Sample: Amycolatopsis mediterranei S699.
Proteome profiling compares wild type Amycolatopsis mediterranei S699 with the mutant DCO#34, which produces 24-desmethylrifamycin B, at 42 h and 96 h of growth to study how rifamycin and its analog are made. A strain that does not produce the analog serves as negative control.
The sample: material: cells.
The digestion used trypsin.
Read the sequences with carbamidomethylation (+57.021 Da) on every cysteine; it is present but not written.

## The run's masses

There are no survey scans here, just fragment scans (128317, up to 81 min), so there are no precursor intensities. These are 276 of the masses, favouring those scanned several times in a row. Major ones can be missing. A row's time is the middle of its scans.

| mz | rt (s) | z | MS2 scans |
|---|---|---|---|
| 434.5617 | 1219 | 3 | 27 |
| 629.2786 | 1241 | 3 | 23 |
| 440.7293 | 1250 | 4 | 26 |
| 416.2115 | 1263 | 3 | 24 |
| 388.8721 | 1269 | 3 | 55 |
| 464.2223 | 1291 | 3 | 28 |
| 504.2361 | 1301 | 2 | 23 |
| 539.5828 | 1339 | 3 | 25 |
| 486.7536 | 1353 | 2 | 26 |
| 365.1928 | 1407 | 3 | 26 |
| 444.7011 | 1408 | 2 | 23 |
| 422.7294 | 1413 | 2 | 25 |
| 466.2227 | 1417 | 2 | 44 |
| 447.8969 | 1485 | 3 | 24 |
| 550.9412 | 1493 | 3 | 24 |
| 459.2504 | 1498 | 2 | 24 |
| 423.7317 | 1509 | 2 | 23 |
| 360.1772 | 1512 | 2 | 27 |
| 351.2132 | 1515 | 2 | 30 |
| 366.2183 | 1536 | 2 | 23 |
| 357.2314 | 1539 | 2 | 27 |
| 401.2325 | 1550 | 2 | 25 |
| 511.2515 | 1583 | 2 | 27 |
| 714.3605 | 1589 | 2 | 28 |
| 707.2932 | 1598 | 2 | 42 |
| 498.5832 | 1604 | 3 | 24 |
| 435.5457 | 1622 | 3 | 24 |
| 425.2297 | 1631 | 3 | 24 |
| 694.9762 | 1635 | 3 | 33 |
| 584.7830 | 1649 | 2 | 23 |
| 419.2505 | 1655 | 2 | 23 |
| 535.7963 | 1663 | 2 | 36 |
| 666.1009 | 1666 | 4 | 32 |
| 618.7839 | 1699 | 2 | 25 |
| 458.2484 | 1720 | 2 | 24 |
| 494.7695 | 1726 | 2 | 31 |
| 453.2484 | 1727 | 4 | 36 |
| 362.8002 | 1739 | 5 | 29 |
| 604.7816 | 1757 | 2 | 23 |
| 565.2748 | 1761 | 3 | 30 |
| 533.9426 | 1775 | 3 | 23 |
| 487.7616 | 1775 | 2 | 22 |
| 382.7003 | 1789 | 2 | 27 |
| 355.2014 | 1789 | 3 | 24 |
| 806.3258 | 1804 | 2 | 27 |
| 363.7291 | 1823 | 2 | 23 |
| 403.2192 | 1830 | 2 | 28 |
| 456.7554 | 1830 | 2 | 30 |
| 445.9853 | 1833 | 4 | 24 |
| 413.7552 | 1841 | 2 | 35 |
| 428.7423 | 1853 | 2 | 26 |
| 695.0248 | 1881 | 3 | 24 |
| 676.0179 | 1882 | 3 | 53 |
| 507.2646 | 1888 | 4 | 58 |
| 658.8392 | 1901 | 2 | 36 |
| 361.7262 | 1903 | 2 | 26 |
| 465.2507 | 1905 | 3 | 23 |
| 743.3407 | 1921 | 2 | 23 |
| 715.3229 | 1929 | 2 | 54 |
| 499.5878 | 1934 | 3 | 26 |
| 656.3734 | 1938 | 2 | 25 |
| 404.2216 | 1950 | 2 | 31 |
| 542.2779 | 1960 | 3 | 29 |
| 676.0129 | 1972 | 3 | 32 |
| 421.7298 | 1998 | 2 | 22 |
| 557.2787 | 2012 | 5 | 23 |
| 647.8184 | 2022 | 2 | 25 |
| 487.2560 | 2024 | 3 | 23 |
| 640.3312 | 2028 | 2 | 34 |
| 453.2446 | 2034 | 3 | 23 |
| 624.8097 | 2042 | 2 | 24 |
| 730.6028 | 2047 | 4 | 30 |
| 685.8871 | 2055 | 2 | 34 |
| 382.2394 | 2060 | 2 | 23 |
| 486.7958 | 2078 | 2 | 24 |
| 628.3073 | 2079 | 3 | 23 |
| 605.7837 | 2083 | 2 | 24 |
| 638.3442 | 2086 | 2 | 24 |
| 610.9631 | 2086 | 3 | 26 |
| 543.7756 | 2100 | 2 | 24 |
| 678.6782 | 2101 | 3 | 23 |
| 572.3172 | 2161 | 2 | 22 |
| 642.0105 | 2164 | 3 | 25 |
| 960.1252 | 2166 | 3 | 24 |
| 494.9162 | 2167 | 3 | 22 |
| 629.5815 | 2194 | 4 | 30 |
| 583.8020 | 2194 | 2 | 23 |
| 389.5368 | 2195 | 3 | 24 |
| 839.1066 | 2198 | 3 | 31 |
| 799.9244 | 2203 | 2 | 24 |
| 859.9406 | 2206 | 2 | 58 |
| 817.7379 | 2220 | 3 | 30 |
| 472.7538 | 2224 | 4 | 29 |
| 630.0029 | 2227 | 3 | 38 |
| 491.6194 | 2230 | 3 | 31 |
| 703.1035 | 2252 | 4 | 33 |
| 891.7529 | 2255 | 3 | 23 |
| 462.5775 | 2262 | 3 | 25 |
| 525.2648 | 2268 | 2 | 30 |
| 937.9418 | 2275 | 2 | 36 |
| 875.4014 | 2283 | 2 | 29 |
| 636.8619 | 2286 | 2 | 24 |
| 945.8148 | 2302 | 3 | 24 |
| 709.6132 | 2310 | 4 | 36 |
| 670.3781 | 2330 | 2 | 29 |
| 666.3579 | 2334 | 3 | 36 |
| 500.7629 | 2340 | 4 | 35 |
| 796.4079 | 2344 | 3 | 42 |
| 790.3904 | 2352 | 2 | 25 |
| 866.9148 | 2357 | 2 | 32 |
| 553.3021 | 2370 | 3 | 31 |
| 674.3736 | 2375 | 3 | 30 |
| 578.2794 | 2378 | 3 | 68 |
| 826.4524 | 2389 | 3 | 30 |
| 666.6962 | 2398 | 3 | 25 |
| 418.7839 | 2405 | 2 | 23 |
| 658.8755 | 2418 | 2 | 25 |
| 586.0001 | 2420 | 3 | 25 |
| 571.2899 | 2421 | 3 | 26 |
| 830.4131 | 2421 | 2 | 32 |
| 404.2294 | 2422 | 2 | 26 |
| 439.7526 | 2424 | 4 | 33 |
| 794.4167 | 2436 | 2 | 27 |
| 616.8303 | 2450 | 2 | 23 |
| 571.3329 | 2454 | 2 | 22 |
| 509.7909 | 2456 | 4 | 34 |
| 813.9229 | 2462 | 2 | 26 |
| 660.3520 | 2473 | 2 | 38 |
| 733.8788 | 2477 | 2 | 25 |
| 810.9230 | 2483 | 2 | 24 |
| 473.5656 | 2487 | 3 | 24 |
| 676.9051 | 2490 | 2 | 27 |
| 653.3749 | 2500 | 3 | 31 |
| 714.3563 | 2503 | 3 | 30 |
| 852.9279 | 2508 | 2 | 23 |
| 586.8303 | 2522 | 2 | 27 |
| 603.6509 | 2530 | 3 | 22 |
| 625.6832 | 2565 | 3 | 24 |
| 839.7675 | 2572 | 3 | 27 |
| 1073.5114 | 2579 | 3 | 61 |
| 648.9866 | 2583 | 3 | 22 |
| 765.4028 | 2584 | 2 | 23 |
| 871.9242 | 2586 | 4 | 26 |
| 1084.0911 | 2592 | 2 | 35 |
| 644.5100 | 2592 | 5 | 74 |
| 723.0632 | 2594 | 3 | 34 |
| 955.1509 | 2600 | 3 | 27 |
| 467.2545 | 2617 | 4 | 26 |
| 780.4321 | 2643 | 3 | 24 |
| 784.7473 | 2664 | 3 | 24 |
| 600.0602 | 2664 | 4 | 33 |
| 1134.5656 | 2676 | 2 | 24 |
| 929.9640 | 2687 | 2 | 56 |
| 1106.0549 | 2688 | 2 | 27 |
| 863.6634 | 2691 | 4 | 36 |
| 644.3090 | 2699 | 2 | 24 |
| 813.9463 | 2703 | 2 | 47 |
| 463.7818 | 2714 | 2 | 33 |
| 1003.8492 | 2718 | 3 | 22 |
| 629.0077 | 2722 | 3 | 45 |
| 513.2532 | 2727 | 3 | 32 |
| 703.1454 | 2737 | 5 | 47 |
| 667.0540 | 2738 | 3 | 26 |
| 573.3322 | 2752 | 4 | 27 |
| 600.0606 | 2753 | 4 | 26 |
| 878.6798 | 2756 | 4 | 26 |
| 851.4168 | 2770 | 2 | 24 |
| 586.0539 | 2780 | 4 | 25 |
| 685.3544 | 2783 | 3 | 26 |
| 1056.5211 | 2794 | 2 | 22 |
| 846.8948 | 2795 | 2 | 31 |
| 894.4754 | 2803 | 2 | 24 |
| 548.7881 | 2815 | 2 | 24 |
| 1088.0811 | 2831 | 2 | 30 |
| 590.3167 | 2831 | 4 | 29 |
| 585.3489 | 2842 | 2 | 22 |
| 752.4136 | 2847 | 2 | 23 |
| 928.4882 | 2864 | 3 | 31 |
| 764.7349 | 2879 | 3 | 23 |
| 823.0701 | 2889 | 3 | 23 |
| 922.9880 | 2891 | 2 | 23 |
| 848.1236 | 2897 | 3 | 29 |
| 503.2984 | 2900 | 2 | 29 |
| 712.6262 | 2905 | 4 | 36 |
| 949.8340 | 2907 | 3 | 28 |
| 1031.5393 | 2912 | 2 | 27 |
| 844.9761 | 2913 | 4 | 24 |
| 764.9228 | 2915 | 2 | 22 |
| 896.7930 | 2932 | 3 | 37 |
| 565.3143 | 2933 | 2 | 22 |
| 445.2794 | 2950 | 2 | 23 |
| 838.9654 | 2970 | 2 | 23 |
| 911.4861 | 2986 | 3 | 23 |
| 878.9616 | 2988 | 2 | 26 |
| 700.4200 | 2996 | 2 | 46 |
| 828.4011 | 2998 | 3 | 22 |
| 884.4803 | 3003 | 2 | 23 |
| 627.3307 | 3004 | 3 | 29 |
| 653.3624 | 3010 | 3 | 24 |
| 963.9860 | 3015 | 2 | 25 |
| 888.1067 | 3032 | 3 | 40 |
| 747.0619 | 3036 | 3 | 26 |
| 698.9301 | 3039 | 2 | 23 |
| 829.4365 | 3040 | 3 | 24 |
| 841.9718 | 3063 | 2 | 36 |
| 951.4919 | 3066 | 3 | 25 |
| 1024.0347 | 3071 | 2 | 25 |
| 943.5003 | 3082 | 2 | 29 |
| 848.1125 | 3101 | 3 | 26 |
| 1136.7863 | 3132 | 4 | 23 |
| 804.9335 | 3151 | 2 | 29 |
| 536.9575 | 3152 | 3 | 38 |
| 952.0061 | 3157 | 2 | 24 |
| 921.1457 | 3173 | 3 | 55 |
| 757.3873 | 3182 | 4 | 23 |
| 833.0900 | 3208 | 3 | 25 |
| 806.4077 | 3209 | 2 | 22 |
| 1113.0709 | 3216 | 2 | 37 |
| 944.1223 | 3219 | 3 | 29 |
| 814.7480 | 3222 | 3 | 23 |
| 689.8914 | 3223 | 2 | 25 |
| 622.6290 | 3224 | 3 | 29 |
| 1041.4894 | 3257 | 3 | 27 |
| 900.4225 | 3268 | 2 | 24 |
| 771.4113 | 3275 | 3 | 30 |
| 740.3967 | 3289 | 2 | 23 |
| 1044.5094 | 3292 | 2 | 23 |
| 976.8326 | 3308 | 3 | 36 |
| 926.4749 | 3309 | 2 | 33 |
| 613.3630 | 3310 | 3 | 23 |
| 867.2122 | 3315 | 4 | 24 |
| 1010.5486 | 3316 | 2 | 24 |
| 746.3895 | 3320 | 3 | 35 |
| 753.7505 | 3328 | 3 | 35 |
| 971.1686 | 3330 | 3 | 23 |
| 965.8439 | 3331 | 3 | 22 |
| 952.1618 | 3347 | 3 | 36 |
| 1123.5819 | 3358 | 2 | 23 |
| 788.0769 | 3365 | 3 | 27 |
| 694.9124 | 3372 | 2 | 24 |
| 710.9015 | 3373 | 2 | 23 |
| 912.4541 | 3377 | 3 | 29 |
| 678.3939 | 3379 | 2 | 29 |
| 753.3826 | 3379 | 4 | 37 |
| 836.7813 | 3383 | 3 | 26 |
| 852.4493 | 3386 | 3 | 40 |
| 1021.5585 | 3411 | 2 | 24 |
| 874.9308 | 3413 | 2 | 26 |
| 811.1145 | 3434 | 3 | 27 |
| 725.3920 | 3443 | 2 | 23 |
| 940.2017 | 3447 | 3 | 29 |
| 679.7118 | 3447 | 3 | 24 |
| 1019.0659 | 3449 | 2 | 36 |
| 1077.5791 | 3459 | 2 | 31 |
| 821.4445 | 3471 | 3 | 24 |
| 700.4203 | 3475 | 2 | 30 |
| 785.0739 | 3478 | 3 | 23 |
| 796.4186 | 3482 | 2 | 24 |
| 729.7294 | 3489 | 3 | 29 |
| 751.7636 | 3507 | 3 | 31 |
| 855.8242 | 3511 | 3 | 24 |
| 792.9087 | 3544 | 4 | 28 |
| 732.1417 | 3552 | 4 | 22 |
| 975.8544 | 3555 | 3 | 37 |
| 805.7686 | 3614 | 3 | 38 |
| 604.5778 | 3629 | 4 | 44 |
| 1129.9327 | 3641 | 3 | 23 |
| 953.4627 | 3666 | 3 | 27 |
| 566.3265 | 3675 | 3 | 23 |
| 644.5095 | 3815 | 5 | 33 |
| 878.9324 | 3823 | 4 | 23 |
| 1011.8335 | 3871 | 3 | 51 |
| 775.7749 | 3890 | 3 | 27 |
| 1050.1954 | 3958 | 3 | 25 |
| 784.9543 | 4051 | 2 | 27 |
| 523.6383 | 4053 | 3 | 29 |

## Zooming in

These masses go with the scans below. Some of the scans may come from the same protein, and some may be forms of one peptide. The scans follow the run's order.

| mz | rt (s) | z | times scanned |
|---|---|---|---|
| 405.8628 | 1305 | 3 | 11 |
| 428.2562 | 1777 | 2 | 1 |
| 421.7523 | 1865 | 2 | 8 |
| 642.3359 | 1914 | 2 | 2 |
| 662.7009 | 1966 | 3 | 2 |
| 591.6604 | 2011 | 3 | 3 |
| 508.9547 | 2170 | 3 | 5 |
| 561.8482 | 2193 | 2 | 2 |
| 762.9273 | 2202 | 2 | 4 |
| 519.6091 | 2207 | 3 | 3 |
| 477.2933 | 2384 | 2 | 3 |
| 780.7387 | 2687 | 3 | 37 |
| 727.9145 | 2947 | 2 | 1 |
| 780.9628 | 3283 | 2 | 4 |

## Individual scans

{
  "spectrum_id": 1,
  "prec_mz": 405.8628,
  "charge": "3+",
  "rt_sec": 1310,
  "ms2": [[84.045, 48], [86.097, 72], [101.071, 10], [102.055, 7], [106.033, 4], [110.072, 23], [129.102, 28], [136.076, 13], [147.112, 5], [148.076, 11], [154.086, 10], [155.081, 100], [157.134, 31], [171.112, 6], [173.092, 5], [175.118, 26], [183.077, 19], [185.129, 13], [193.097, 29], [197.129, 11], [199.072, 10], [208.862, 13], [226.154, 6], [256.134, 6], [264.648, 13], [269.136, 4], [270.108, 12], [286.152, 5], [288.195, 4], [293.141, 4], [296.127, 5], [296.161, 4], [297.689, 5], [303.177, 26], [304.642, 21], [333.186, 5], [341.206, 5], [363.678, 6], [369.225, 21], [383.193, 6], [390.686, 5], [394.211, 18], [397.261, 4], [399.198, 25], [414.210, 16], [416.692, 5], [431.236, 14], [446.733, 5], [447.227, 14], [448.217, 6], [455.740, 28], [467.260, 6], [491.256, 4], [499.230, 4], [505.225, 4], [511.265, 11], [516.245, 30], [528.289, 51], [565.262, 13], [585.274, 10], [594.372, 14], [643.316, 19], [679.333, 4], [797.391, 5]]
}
Ions assigned: no assignments
Peptide candidates: not identified

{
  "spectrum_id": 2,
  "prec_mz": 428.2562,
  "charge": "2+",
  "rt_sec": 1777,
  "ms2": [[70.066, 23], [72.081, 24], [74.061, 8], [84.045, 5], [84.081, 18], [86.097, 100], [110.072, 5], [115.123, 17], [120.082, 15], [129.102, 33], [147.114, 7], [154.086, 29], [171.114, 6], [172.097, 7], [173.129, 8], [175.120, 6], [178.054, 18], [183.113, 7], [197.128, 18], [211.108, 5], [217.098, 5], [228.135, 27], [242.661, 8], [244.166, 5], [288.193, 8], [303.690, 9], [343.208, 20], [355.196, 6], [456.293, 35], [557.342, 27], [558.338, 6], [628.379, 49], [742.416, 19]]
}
Ions assigned:
m/z 175.120: y_1 +R
m/z 343.208: y_3 +AP
m/z 456.293: y_4 +L
m/z 557.342: y_5 +T
m/z 628.379: y_6 +A
m/z 742.416: y_7 +N
m/z 228.135: b_2 +LN
m/z 211.108: b_2-NH3
m/z 70.066: immonium P
m/z 74.061: immonium T
m/z 86.097: immonium L/I
Peptide candidates:
1) LNATLAPR (prob. 99%)

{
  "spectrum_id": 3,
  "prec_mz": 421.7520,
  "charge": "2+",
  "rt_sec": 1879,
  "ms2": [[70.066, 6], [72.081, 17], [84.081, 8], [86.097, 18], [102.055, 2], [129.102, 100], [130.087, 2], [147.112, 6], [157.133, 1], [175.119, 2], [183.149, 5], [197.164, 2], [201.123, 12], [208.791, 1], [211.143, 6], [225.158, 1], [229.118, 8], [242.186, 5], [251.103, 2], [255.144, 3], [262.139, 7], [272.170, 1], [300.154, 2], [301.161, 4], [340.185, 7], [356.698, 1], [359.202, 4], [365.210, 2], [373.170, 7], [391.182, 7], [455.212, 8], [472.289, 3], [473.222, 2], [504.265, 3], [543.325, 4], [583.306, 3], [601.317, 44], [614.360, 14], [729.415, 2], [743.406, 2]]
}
Ions assigned:
m/z 147.112: y_1 +K
m/z 729.415: y_6
m/z 365.210: y_6 2+
m/z 211.143: b_2 +IP
m/z 340.185: b_3 +E
m/z 583.306: b_5 +KD
m/z 129.102: y_1-H2O
m/z 130.087: y_1-NH3
m/z 242.186: y_2-H2O
m/z 356.698: y_6-NH3 2+
m/z 183.149: a_2
m/z 373.170: internal EKD
m/z 70.066: immonium P
m/z 84.081: immonium K-NH3
m/z 86.097: immonium L/I
m/z 102.055: immonium E
Peptide candidates:
1) IPEKDLK (prob. 80%)

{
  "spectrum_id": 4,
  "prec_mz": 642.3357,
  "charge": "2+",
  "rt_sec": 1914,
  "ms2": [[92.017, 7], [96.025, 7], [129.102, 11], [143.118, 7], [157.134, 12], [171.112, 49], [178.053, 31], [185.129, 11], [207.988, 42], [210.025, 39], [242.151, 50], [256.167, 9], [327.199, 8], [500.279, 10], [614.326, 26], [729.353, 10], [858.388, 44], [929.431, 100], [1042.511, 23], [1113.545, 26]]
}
Ions assigned:
m/z 500.279: y_4
m/z 614.326: y_5 +N
m/z 729.353: y_6 +D
m/z 858.388: y_7 +E
m/z 929.431: y_8 +A
m/z 1042.511: y_9 +L
m/z 1113.545: y_10 +A
m/z 171.112: b_2 +VA
m/z 242.151: b_3 +A
m/z 143.118: a_2
m/z 157.134: internal AL-CO
m/z 185.129: internal AL
m/z 256.167: internal AAL
Peptide candidates:
1) VAALAEDNPEVR (prob. 99%)

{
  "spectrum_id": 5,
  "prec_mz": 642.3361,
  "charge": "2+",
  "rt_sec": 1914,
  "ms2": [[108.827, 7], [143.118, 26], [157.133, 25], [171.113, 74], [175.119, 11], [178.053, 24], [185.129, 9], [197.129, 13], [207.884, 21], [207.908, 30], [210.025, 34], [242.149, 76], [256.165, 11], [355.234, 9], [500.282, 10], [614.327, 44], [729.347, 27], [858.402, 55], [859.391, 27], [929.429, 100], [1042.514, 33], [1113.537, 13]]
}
The same precursor as scan 4 and at about the same time. The peaks in common include scan 4's b_3, y_4, y_5, y_6, y_7, y_8, y_9 and y_10.
Ions assigned:
m/z 175.119: y_1 +R
m/z 500.282: y_4 +PEV
m/z 614.327: y_5 +N
m/z 729.347: y_6 +D
m/z 858.402: y_7 +E
m/z 929.429: y_8 +A
m/z 1042.514: y_9 +L
m/z 1113.537: y_10 +A
m/z 171.113: b_2 +VA
m/z 242.149: b_3 +A
m/z 355.234: b_4 +L
m/z 143.118: a_2
m/z 157.133: internal AL-CO
m/z 185.129: internal AL
m/z 256.165: internal AAL
Peptide candidates:
1) VAALAEDNPEVR (prob. 99%)

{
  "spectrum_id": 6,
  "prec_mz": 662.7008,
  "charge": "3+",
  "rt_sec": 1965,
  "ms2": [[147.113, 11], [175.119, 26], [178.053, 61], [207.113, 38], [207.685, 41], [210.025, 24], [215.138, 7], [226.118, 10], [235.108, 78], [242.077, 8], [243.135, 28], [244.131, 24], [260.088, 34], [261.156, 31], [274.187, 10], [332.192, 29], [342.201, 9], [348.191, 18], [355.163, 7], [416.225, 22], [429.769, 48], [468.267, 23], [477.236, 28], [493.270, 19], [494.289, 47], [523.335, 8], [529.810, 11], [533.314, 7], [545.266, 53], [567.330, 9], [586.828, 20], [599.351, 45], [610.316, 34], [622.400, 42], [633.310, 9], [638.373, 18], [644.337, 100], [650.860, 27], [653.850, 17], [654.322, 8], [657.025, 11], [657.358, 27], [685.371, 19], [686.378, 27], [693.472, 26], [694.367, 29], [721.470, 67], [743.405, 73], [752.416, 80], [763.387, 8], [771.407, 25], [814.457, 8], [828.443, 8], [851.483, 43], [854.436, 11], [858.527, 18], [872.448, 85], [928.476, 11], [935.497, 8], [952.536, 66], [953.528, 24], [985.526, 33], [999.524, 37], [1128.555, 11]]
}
Ions assigned:
m/z 147.113: y_1 +K
m/z 261.156: y_2 +N
m/z 332.192: y_3 +A
m/z 599.351: y_6 +PGL
m/z 686.378: y_7 +S
m/z 928.476: y_9 +NQ
m/z 999.524: y_10 +A
m/z 1128.555: y_11 +E
m/z 633.310: y_12 2+ +H
m/z 523.335: b_5
m/z 622.400: b_6 +V
m/z 721.470: b_7 +V
m/z 858.527: b_8 +H
m/z 429.769: b_8 2+
m/z 494.289: b_9 2+ +E
m/z 529.810: b_10 2+ +A
m/z 586.828: b_11 2+ +N
m/z 650.860: b_12 2+ +Q
m/z 694.367: b_13 2+ +S
m/z 771.407: b_15 2+ +PG
m/z 244.131: y_2-NH3
m/z 243.135: y_5-NH3 2+
m/z 828.443: y_16-H2O 2+
m/z 685.371: b_13-H2O 2+
m/z 693.472: a_7
m/z 657.025: p-NH3 3+
Peptide candidates:
1) GRVPIVVHEANQSPGLANK (prob. 99%)

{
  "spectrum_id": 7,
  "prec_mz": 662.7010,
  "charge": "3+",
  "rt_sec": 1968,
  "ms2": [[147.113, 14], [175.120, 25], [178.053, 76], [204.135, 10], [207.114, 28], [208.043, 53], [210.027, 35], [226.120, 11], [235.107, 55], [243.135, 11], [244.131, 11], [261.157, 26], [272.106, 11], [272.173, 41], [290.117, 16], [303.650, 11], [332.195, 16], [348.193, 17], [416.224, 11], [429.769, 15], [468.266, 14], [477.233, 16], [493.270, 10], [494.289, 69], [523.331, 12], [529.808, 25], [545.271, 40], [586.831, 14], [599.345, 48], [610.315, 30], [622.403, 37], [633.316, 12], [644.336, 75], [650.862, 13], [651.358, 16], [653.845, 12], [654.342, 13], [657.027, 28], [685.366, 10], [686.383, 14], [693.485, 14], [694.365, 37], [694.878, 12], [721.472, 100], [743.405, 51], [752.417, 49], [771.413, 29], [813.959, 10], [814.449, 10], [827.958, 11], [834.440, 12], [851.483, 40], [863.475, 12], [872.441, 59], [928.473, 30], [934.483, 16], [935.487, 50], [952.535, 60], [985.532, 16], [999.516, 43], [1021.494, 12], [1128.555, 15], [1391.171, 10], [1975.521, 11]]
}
Same precursor as scan 6 and at about the same time. Shared peaks include scan 6's y_2, y_3, y_6, y_7, y_9, y_10, y_11 and y_12 2+.
Ions assigned:
m/z 147.113: y_1 +K
m/z 261.157: y_2 +N
m/z 332.195: y_3 +A
m/z 599.345: y_6 +PGL
m/z 686.383: y_7 +S
m/z 814.449: y_8 +Q
m/z 928.473: y_9 +N
m/z 999.516: y_10 +A
m/z 1128.555: y_11 +E
m/z 633.316: y_12 2+ +H
m/z 523.331: b_5
m/z 622.403: b_6 +V
m/z 721.472: b_7 +V
m/z 429.769: b_8 2+ +H
m/z 494.289: b_9 2+ +E
m/z 529.808: b_10 2+ +A
m/z 586.831: b_11 2+ +N
m/z 650.862: b_12 2+ +Q
m/z 694.365: b_13 2+ +S
m/z 771.413: b_15 2+ +PG
m/z 827.958: b_16 2+ +L
m/z 863.475: b_17 2+ +A
m/z 244.131: y_2-NH3
m/z 685.366: b_13-H2O 2+
m/z 657.027: p-NH3 3+
m/z 651.358: b_12 2+ isotope
Peptide candidates:
1) GRVPIVVHEANQSPGLANK (prob. 99%)

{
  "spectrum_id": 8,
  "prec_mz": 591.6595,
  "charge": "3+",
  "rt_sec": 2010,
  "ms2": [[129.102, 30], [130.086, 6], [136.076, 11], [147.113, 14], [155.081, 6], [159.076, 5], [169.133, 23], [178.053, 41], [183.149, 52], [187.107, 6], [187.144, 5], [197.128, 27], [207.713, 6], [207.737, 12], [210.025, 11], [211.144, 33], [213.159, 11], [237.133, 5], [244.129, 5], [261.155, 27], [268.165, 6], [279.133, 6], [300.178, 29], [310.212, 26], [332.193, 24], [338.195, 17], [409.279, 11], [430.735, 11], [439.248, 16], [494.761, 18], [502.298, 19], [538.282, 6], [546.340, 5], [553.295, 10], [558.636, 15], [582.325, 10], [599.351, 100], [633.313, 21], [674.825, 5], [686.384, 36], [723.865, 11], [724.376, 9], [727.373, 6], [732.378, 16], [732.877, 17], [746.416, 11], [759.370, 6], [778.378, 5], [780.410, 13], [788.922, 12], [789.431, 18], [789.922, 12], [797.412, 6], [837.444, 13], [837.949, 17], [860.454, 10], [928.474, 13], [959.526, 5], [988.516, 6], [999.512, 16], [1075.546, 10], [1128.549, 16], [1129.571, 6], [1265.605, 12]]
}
Relative to scan 6, the neutral mass is about 213.12 Da lighter. The peaks in common include that scan's y_2, y_3, y_6, y_7, y_9, y_10, y_11 and y_12 2+. Shifted by that mass: that scan's b_5 to 310.212 (b_3 here), b_6 to 409.279 (b_4 here).
Ions assigned:
m/z 147.113: y_1 +K
m/z 261.155: y_2 +N
m/z 332.193: y_3 +A
m/z 502.298: y_5 +GL
m/z 599.351: y_6 +P
m/z 300.178: y_6 2+
m/z 686.384: y_7 +S
m/z 928.474: y_9 +NQ
m/z 999.512: y_10 +A
m/z 1128.549: y_11 +E
m/z 1265.605: y_12 +H
m/z 633.313: y_12 2+
m/z 732.378: y_14 2+ +VV
m/z 788.922: y_15 2+ +I
m/z 837.444: y_16 2+ +P
m/z 558.636: y_16 3+
m/z 197.128: b_2 +VP
m/z 310.212: b_3 +I
m/z 409.279: b_4 +V
m/z 959.526: b_9
m/z 129.102: y_1-H2O
m/z 130.086: y_1-NH3
m/z 244.129: y_2-NH3
m/z 582.325: y_6-NH3
m/z 797.412: y_8-NH3
m/z 723.865: y_14-NH3 2+
m/z 780.410: y_15-NH3 2+
m/z 169.133: a_2
m/z 155.081: internal PG
m/z 183.149: internal PI-CO
m/z 211.144: internal PI
m/z 213.159: internal IV
m/z 237.133: internal VH
m/z 268.165: internal PGL
m/z 546.340: internal PIVVH
m/z 732.877: y_14 2+ isotope
m/z 789.431: y_15 2+ isotope
m/z 837.949: y_16 2+ isotope
Peptide candidates:
1) VPIVVHEANQSPGLANK (prob. 99%)

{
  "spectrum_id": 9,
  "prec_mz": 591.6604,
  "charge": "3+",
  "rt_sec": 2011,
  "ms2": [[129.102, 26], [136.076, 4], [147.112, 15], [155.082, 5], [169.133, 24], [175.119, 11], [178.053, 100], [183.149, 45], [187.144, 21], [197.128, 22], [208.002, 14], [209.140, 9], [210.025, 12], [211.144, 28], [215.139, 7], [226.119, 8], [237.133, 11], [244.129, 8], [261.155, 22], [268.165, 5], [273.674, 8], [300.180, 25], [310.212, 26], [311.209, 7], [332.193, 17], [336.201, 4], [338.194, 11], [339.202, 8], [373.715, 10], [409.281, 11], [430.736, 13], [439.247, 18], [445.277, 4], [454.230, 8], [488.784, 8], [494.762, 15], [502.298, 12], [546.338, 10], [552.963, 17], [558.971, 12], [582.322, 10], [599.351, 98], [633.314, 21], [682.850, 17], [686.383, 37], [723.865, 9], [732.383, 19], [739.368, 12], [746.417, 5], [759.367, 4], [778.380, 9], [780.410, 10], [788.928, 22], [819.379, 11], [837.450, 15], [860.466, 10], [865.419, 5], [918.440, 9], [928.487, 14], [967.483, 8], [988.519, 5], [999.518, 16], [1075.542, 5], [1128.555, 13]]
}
Same precursor as scan 8 and at about the same time. The peaks in common include scan 8's y_7, y_9, y_10, y_11, y_12 2+, y_14 2+, y_15 2+ and y_16 2+.
Ions assigned:
m/z 147.112: y_1 +K
m/z 261.155: y_2 +N
m/z 332.193: y_3 +A
m/z 445.277: y_4 +L
m/z 502.298: y_5 +G
m/z 599.351: y_6 +P
m/z 300.180: y_6 2+
m/z 686.383: y_7 +S
m/z 928.487: y_9 +NQ
m/z 999.518: y_10 +A
m/z 1128.555: y_11 +E
m/z 633.314: y_12 2+ +H
m/z 682.850: y_13 2+ +V
m/z 732.383: y_14 2+ +V
m/z 788.928: y_15 2+ +I
m/z 837.450: y_16 2+ +P
m/z 197.128: b_2 +VP
m/z 310.212: b_3 +I
m/z 409.281: b_4 +V
m/z 129.102: y_1-H2O
m/z 244.129: y_2-NH3
m/z 582.322: y_6-NH3
m/z 723.865: y_14-NH3 2+
m/z 780.410: y_15-NH3 2+
m/z 169.133: a_2
m/z 155.082: internal PG
m/z 183.149: internal PI-CO
m/z 209.140: internal VH-CO
m/z 211.144: internal PI
m/z 237.133: internal VH
m/z 268.165: internal PGL
m/z 336.201: internal VVH
m/z 339.202: internal PGLA
m/z 546.338: internal PIVVH
Peptide candidates:
1) VPIVVHEANQSPGLANK (prob. 99%)

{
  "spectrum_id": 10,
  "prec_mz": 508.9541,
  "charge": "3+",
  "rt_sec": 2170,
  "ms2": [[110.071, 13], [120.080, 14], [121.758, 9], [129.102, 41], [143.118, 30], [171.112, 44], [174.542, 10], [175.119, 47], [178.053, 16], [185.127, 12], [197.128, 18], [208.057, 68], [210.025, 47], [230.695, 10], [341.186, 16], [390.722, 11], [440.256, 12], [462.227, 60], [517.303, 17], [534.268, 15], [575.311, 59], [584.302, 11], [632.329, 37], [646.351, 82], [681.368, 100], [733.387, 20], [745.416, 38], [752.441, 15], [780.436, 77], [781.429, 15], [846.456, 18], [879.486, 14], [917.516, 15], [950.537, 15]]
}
Ions assigned:
m/z 175.119: y_1 +R
m/z 462.227: y_4 +GTE
m/z 575.311: y_5 +L
m/z 646.351: y_6 +A
m/z 745.416: y_7 +V
m/z 681.368: b_6
m/z 341.186: b_6 2+
m/z 780.436: b_7 +V
m/z 390.722: b_7 2+
m/z 440.256: b_8 2+ +V
m/z 950.537: b_9 +A
m/z 752.441: a_7
m/z 143.118: internal VA-CO
m/z 171.112: internal VA
m/z 185.127: internal AL
Peptide candidates:
1) LRPDAQVVALGTER (prob. 90%)

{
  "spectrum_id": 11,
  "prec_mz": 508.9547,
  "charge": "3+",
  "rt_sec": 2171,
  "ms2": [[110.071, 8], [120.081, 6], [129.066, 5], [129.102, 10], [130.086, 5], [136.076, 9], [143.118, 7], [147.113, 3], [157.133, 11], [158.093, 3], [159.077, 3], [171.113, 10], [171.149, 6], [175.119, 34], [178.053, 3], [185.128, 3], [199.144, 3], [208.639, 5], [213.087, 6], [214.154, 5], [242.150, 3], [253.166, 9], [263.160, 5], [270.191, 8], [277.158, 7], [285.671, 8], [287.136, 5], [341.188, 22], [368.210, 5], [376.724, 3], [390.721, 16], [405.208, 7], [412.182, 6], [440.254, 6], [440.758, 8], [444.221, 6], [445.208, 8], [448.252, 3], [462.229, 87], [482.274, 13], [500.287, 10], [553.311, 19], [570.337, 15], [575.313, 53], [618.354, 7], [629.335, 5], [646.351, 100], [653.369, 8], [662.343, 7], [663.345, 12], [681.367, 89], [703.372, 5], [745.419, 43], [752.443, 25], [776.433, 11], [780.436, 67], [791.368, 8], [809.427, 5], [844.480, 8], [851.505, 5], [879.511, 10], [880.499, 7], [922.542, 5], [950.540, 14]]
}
The same precursor as scan 10 and at about the same time. The peaks in common include that scan's b_7 2+, b_8 2+, b_9, y_1, y_4, y_5, y_6 and y_7.
Ions assigned:
m/z 175.119: y_1 +R
m/z 405.208: y_3 +TE
m/z 462.229: y_4 +G
m/z 575.313: y_5 +L
m/z 646.351: y_6 +A
m/z 745.419: y_7 +V
m/z 844.480: y_8 +V
m/z 270.191: b_2 +LR
m/z 482.274: b_4 +PD
m/z 553.311: b_5 +A
m/z 277.158: b_5 2+
m/z 681.367: b_6 +Q
m/z 341.188: b_6 2+
m/z 780.436: b_7 +V
m/z 390.721: b_7 2+
m/z 879.511: b_8 +V
m/z 440.254: b_8 2+
m/z 950.540: b_9 +A
m/z 158.093: y_1-NH3
m/z 287.136: y_2-NH3
m/z 444.221: y_4-H2O
m/z 445.208: y_4-NH3
m/z 253.166: b_2-NH3
m/z 653.369: a_6
m/z 752.443: a_7
m/z 851.505: a_8
m/z 922.542: a_9
m/z 143.118: internal VA-CO
m/z 157.133: internal AL-CO
m/z 159.077: internal GT
m/z 171.113: internal VA
m/z 171.149: internal VV-CO
m/z 185.128: internal AL
m/z 199.144: internal VV
m/z 213.087: internal PD
m/z 242.150: internal ALG
m/z 412.182: internal PDAQ
Peptide candidates:
1) LRPDAQVVALGTER (prob. 99%)

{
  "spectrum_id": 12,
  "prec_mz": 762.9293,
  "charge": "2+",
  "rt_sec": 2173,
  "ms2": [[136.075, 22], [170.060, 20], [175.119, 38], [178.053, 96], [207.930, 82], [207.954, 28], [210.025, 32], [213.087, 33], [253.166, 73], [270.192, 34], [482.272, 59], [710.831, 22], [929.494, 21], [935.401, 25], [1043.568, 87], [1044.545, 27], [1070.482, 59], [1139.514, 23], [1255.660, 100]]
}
The same neutral mass as scan 11, at another charge and at about the same time. Recurring here: scan 11's b_2, b_4 and y_1.
Ions assigned:
m/z 175.119: y_1 +R
m/z 1043.568: y_10
m/z 1255.660: y_12 +PD
m/z 270.192: b_2 +LR
m/z 482.272: b_4 +PD
m/z 253.166: b_2-NH3
m/z 213.087: internal PD
Peptide candidates:
1) LRPDAQVVALGTER (prob. 60%)

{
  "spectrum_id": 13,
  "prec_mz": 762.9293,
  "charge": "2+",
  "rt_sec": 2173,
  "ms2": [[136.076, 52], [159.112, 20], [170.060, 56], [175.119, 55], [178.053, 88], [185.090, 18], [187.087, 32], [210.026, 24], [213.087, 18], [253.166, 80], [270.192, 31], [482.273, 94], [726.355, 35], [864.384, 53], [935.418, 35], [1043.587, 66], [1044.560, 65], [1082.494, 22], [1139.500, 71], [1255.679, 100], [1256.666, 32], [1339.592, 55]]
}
Same neutral mass as scan 11, at another charge and at about the same time. Shared peaks include that scan's b_2, b_4 and y_1.
Ions assigned:
m/z 175.119: y_1 +R
m/z 1043.587: y_10
m/z 1255.679: y_12 +PD
m/z 270.192: b_2 +LR
m/z 482.273: b_4 +PD
m/z 253.166: b_2-NH3
Peptide candidates:
1) LRPDAQVVALGTER (prob. 60%)

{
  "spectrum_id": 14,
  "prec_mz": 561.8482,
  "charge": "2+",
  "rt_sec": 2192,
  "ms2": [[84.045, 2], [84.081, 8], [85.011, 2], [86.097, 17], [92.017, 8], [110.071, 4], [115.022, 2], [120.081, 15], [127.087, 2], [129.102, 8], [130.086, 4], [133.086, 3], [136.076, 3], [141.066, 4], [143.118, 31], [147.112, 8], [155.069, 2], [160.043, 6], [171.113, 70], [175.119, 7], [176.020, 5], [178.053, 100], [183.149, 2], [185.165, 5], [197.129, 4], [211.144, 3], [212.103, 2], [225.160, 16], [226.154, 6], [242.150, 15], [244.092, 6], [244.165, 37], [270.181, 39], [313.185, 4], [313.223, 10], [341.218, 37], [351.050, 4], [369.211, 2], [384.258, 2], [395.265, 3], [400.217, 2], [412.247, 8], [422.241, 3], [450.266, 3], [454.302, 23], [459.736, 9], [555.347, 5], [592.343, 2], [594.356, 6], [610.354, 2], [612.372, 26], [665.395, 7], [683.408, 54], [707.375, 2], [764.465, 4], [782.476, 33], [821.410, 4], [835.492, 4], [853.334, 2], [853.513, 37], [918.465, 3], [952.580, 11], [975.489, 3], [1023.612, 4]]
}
Ions assigned:
m/z 147.112: y_1 +K
m/z 244.165: y_2 +P
m/z 454.302: y_4 +PL
m/z 555.347: y_5 +T
m/z 612.372: y_6 +G
m/z 683.408: y_7 +A
m/z 782.476: y_8 +V
m/z 853.513: y_9 +A
m/z 952.580: y_10 +V
m/z 1023.612: y_11 +A
m/z 171.113: b_2 +VA
m/z 270.181: b_3 +V
m/z 341.218: b_4 +A
m/z 129.102: y_1-H2O
m/z 130.086: y_1-NH3
m/z 226.154: y_2-H2O
m/z 594.356: y_6-H2O
m/z 665.395: y_7-H2O
m/z 764.465: y_8-H2O
m/z 143.118: a_2
m/z 313.223: a_4
m/z 183.149: internal PL-CO
m/z 211.144: internal PL
m/z 242.150: internal AVA
m/z 369.211: internal GTPL
m/z 84.081: immonium K-NH3
m/z 86.097: immonium L/I
Peptide candidates:
1) VAVAVAGTPLPK (prob. 99%)

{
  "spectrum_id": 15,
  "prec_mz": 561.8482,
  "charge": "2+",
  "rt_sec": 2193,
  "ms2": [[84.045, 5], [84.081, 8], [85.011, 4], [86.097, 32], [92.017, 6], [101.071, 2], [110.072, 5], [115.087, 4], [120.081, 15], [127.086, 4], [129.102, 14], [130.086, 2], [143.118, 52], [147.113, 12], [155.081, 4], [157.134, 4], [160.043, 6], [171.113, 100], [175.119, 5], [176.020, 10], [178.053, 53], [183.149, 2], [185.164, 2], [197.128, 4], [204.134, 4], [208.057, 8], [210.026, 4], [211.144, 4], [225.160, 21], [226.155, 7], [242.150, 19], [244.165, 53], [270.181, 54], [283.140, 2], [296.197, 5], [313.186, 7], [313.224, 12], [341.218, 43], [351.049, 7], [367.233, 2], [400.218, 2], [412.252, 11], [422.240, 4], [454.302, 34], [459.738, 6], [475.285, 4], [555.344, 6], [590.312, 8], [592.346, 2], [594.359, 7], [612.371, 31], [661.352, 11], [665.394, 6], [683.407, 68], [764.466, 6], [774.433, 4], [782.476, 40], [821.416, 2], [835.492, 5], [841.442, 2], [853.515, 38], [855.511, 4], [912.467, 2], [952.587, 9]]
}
The same precursor as scan 14 and at about the same time. Recurring here: scan 14's y_2, y_4, y_5, y_6, y_7, y_8, y_9 and y_10.
Ions assigned:
m/z 147.113: y_1 +K
m/z 244.165: y_2 +P
m/z 454.302: y_4 +PL
m/z 555.344: y_5 +T
m/z 612.371: y_6 +G
m/z 683.407: y_7 +A
m/z 782.476: y_8 +V
m/z 853.515: y_9 +A
m/z 952.587: y_10 +V
m/z 171.113: b_2 +VA
m/z 270.181: b_3 +V
m/z 341.218: b_4 +A
m/z 129.102: y_1-H2O
m/z 130.086: y_1-NH3
m/z 226.155: y_2-H2O
m/z 594.359: y_6-H2O
m/z 665.394: y_7-H2O
m/z 764.466: y_8-H2O
m/z 143.118: a_2
m/z 313.224: a_4
m/z 183.149: internal PL-CO
m/z 211.144: internal PL
m/z 242.150: internal AVA
m/z 84.081: immonium K-NH3
m/z 86.097: immonium L/I
Peptide candidates:
1) VAVAVAGTPLPK (prob. 99%)

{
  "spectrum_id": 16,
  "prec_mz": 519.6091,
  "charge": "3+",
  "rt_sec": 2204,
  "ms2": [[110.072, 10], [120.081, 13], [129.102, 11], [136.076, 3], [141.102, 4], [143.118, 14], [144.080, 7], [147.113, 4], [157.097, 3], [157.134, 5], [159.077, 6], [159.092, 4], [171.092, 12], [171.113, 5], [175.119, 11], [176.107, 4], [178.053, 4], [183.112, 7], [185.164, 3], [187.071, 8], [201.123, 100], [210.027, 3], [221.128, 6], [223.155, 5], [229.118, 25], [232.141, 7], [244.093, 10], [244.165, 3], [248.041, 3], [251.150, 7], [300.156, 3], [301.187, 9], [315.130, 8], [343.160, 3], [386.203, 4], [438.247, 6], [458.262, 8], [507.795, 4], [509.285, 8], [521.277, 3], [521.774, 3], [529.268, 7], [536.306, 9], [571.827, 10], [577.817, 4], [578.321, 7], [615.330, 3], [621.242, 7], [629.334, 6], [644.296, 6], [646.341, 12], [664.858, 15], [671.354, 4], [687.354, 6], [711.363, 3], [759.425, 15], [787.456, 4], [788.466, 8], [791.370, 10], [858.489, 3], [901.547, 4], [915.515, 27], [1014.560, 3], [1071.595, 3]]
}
Ions assigned:
m/z 147.113: y_1 +K
m/z 244.165: y_2 +P
m/z 301.187: y_3 +G
m/z 438.247: y_4 +H
m/z 509.285: y_5 +A
m/z 646.341: y_6 +H
m/z 759.425: y_7 +L
m/z 858.489: y_8 +V
m/z 915.515: y_9 +G
m/z 458.262: y_9 2+
m/z 507.795: y_10 2+ +V
m/z 1071.595: y_11 +G
m/z 536.306: y_11 2+
m/z 571.827: y_12 2+ +A
m/z 629.334: y_13 2+ +D
m/z 664.858: y_14 2+ +A
m/z 229.118: b_2 +DL
m/z 300.156: b_3 +A
m/z 129.102: y_1-H2O
m/z 201.123: a_2
m/z 157.097: internal GV
m/z 159.077: internal AD-CO
m/z 187.071: internal AD
m/z 223.155: internal LH-CO
m/z 244.093: internal DAG
m/z 251.150: internal LH
m/z 315.130: internal ADAG
m/z 343.160: internal DAGV
m/z 110.072: immonium H
Peptide candidates:
1) DLADAGVGVLHAHGPK (prob. 99%)

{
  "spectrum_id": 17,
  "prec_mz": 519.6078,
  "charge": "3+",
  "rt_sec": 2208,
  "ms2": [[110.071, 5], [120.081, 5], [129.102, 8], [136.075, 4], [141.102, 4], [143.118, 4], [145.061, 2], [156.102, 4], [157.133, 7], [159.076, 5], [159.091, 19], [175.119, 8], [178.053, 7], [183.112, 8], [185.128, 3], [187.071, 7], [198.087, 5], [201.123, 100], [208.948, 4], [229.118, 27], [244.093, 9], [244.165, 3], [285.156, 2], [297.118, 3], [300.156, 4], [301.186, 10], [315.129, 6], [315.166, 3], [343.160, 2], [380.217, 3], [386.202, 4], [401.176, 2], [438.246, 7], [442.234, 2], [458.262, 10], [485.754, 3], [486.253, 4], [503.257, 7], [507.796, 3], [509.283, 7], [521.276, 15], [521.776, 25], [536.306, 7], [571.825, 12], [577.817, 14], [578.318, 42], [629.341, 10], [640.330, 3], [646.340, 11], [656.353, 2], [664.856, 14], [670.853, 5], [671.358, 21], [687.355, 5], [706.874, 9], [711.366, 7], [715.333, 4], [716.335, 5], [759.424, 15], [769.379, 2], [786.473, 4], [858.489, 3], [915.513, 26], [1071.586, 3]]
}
Same precursor as scan 16 and at about the same time. Recurring here: scan 16's y_8, y_9, y_9 2+, y_10 2+, y_11 2+, y_12 2+, y_13 2+ and y_14 2+.
Ions assigned:
m/z 244.165: y_2 +PK
m/z 301.186: y_3 +G
m/z 438.246: y_4 +H
m/z 509.283: y_5 +A
m/z 646.340: y_6 +H
m/z 759.424: y_7 +L
m/z 380.217: y_7 2+
m/z 858.489: y_8 +V
m/z 915.513: y_9 +G
m/z 458.262: y_9 2+
m/z 507.796: y_10 2+ +V
m/z 536.306: y_11 2+ +G
m/z 571.825: y_12 2+ +A
m/z 629.341: y_13 2+ +D
m/z 664.856: y_14 2+ +A
m/z 229.118: b_2 +DL
m/z 300.156: b_3 +A
m/z 129.102: y_1-H2O
m/z 201.123: a_2
m/z 157.133: internal LA-CO
m/z 159.076: internal AD-CO
m/z 185.128: internal LA
m/z 187.071: internal AD
m/z 244.093: internal DAG
m/z 285.156: internal AGVG
m/z 315.129: internal ADAG
m/z 343.160: internal DAGV
m/z 110.071: immonium H
Peptide candidates:
1) DLADAGVGVLHAHGPK (prob. 90%)

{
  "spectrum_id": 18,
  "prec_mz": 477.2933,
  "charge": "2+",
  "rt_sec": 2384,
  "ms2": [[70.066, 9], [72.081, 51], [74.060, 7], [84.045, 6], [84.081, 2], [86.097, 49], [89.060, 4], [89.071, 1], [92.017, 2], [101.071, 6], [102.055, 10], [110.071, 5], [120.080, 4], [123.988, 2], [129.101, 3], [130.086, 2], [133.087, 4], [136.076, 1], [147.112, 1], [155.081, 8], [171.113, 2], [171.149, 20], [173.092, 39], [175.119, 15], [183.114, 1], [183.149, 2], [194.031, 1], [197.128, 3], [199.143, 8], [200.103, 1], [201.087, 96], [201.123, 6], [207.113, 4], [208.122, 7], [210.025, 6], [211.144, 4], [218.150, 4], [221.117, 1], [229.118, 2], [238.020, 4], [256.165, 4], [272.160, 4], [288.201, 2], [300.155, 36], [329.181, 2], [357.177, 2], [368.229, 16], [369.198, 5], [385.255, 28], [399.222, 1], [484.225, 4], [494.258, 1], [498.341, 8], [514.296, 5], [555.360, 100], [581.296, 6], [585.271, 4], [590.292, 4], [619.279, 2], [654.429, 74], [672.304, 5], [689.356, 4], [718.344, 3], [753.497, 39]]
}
Ions assigned:
m/z 175.119: y_1 +R
m/z 288.201: y_2 +L
m/z 385.255: y_3 +P
m/z 498.341: y_4 +I
m/z 555.360: y_5 +G
m/z 654.429: y_6 +V
m/z 753.497: y_7 +V
m/z 201.087: b_2 +AE
m/z 300.155: b_3 +V
m/z 399.222: b_4 +V
m/z 368.229: y_3-NH3
m/z 173.092: a_2
m/z 272.160: a_3
m/z 171.113: internal GI
m/z 171.149: internal VV-CO
m/z 183.149: internal IP-CO
m/z 199.143: internal VV
m/z 201.123: internal EV-CO
m/z 211.144: internal IP
m/z 229.118: internal EV
m/z 256.165: internal VVG
m/z 70.066: immonium P
m/z 72.081: immonium V
m/z 84.045: immonium E-H2O
m/z 86.097: immonium L/I
m/z 102.055: immonium E
Peptide candidates:
1) AEVVGIPLR (prob. 99%)

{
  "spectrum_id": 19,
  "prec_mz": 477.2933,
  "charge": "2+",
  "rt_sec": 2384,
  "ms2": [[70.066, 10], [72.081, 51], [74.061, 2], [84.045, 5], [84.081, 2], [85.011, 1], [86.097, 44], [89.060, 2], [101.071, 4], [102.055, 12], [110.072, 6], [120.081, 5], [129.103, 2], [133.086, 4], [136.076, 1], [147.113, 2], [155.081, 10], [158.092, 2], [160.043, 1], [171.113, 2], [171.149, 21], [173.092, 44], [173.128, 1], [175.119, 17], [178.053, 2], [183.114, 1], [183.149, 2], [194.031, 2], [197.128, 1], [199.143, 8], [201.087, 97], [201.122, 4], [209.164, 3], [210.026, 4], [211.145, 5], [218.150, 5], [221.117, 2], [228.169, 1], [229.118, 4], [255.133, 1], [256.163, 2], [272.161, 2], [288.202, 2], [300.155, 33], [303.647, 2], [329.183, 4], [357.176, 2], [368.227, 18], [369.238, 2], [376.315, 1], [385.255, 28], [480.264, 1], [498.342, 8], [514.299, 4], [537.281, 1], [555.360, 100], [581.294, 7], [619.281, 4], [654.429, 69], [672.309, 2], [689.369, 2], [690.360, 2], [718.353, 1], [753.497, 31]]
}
Same precursor as scan 18 and at about the same time. Shared peaks include that scan's b_3, y_1, y_2, y_3, y_4, y_5, y_6 and y_7.
Ions assigned:
m/z 175.119: y_1 +R
m/z 288.202: y_2 +L
m/z 385.255: y_3 +P
m/z 498.342: y_4 +I
m/z 555.360: y_5 +G
m/z 654.429: y_6 +V
m/z 753.497: y_7 +V
m/z 201.087: b_2 +AE
m/z 300.155: b_3 +V
m/z 158.092: y_1-NH3
m/z 368.227: y_3-NH3
m/z 173.092: a_2
m/z 272.161: a_3
m/z 171.113: internal GI
m/z 171.149: internal VV-CO
m/z 183.149: internal IP-CO
m/z 199.143: internal VV
m/z 201.122: internal EV-CO
m/z 211.145: internal IP
m/z 229.118: internal EV
m/z 256.163: internal VVG
m/z 70.066: immonium P
m/z 72.081: immonium V
m/z 84.045: immonium E-H2O
m/z 86.097: immonium L/I
m/z 102.055: immonium E
Peptide candidates:
1) AEVVGIPLR (prob. 99%)

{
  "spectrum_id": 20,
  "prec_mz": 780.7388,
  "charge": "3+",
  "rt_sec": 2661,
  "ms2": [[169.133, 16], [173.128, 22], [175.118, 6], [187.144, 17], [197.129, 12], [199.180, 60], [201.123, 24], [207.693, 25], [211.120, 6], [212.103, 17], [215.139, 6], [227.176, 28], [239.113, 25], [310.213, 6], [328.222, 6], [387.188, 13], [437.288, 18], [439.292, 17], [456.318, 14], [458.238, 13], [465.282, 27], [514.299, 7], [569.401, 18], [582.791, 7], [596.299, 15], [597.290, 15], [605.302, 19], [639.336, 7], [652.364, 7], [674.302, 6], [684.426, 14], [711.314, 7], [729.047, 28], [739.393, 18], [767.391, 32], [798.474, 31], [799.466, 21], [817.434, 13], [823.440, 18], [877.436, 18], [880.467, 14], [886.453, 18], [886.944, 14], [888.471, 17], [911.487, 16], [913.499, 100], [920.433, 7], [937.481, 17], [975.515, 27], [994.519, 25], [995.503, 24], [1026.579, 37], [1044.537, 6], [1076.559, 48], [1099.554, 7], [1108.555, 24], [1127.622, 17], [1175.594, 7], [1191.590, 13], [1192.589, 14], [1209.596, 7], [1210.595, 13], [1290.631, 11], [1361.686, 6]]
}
Ions assigned: no assignments
Peptide candidates: no peptide assigned

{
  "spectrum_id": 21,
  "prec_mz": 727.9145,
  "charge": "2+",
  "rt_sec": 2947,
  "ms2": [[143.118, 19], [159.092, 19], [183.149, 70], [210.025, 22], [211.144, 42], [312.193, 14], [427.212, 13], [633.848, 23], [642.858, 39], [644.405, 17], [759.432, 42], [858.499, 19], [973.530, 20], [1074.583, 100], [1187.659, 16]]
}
Ions assigned:
m/z 644.405: y_6
m/z 759.432: y_7 +D
m/z 858.499: y_8 +V
m/z 973.530: y_9 +D
m/z 1074.583: y_10 +T
m/z 1187.659: y_11 +L
m/z 642.858: y_12 2+ +P
m/z 633.848: y_12-H2O 2+
m/z 143.118: a_2
m/z 183.149: internal PL-CO
m/z 211.144: internal PL
m/z 312.193: internal PLT
Peptide candidates:
1) AVPLTDVDAATLLR (prob. 99%)

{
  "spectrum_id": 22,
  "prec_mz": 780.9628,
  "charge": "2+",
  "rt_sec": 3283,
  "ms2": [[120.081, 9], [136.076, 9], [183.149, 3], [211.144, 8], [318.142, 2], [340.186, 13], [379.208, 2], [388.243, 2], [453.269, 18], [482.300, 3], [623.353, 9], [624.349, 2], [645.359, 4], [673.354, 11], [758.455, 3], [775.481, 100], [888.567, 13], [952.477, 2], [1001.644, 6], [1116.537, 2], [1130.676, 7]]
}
Ions assigned:
m/z 482.300: y_4
m/z 775.481: y_7 +PPV
m/z 388.243: y_7 2+
m/z 888.567: y_8 +I
m/z 1001.644: y_9 +L
m/z 1130.676: y_10 +E
m/z 318.142: b_3 +GYP
m/z 673.354: b_6 +LEL
m/z 758.455: y_7-NH3
m/z 645.359: a_6
m/z 183.149: internal PL-CO
m/z 211.144: internal PL
m/z 340.186: internal PLE
m/z 453.269: internal PLEL
m/z 136.076: immonium Y
Peptide candidates:
1) GYPLELIPPVPLPR (prob. 90%)

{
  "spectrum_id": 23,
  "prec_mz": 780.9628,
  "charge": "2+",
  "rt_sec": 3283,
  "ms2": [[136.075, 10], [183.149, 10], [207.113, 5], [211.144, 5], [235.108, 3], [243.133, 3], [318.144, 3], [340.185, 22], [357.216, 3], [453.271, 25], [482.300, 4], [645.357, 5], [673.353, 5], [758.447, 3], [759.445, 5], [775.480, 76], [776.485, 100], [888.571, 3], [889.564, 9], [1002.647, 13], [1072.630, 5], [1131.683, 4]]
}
Same precursor as scan 22 and at about the same time. Shared peaks include that scan's b_3, b_6, y_7 and y_8.
Ions assigned:
m/z 775.480: y_7
m/z 888.571: y_8 +I
m/z 318.144: b_3 +GYP
m/z 673.353: b_6 +LEL
m/z 758.447: y_7-NH3
m/z 645.357: a_6
m/z 340.185: internal PLE
m/z 453.271: internal PLEL
m/z 136.075: immonium Y
Peptide candidates:
1) GYPLELIPPVPLPR (prob. 90%)

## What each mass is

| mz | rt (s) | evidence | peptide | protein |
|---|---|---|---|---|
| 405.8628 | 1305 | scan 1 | no label | - |
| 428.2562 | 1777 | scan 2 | LNATLAPR | Acetyl-CoA synthetase (A0A9R0NUQ7) |
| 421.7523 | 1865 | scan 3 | IPEKDLK (uncertain) | Acetyl-CoA synthetase (A0A9R0NUQ7), if the peptide is right |
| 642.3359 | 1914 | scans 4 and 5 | VAALAEDNPEVR | Acetyl-CoA synthetase (A0A9R0NUQ7) |
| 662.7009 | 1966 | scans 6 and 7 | GRVPIVVHEANQSPGLANK | murG |
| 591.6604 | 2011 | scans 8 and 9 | VPIVVHEANQSPGLANK | murG |
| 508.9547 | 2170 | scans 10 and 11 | LRPDAQVVALGTER | murG |
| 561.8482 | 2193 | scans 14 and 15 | VAVAVAGTPLPK | murG |
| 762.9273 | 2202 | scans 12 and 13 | LRPDAQVVALGTER (uncertain) | murG, if the peptide is right |
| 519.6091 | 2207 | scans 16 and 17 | DLADAGVGVLHAHGPK | murG |
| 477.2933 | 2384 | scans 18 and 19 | AEVVGIPLR | murG |
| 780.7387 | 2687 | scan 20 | no label | - |
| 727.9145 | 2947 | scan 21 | AVPLTDVDAATLLR | Acetyl-CoA synthetase (A0A9R0NUQ7) |
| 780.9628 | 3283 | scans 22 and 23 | GYPLELIPPVPLPR | murG |

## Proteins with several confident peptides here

- Scans 2, 4, 5 and 21: 3 peptides of Acetyl-CoA synthetase (RAM_12305, A0A9R0NUQ7). These scans cover residues 337-344, 796-809 and 838-849 of its 893 residues. Scan 3 may belong here too.
- Scans 6, 7, 8, 9, 10, 11, 14, 15, 16, 17, 18, 19, 22 and 23: 7 peptides of UDP-N-acetylglucosamine--N-acetylmuramyl-(pentapeptide) pyrophosphoryl-undecaprenol N-acetylglucosamine transferase (murG, A0A9R0P282). These scans cover residues 43-56, 67-80, 129-147, 156-176 and 226-241 of its 374 residues. Scans 12 and 13 may belong here too.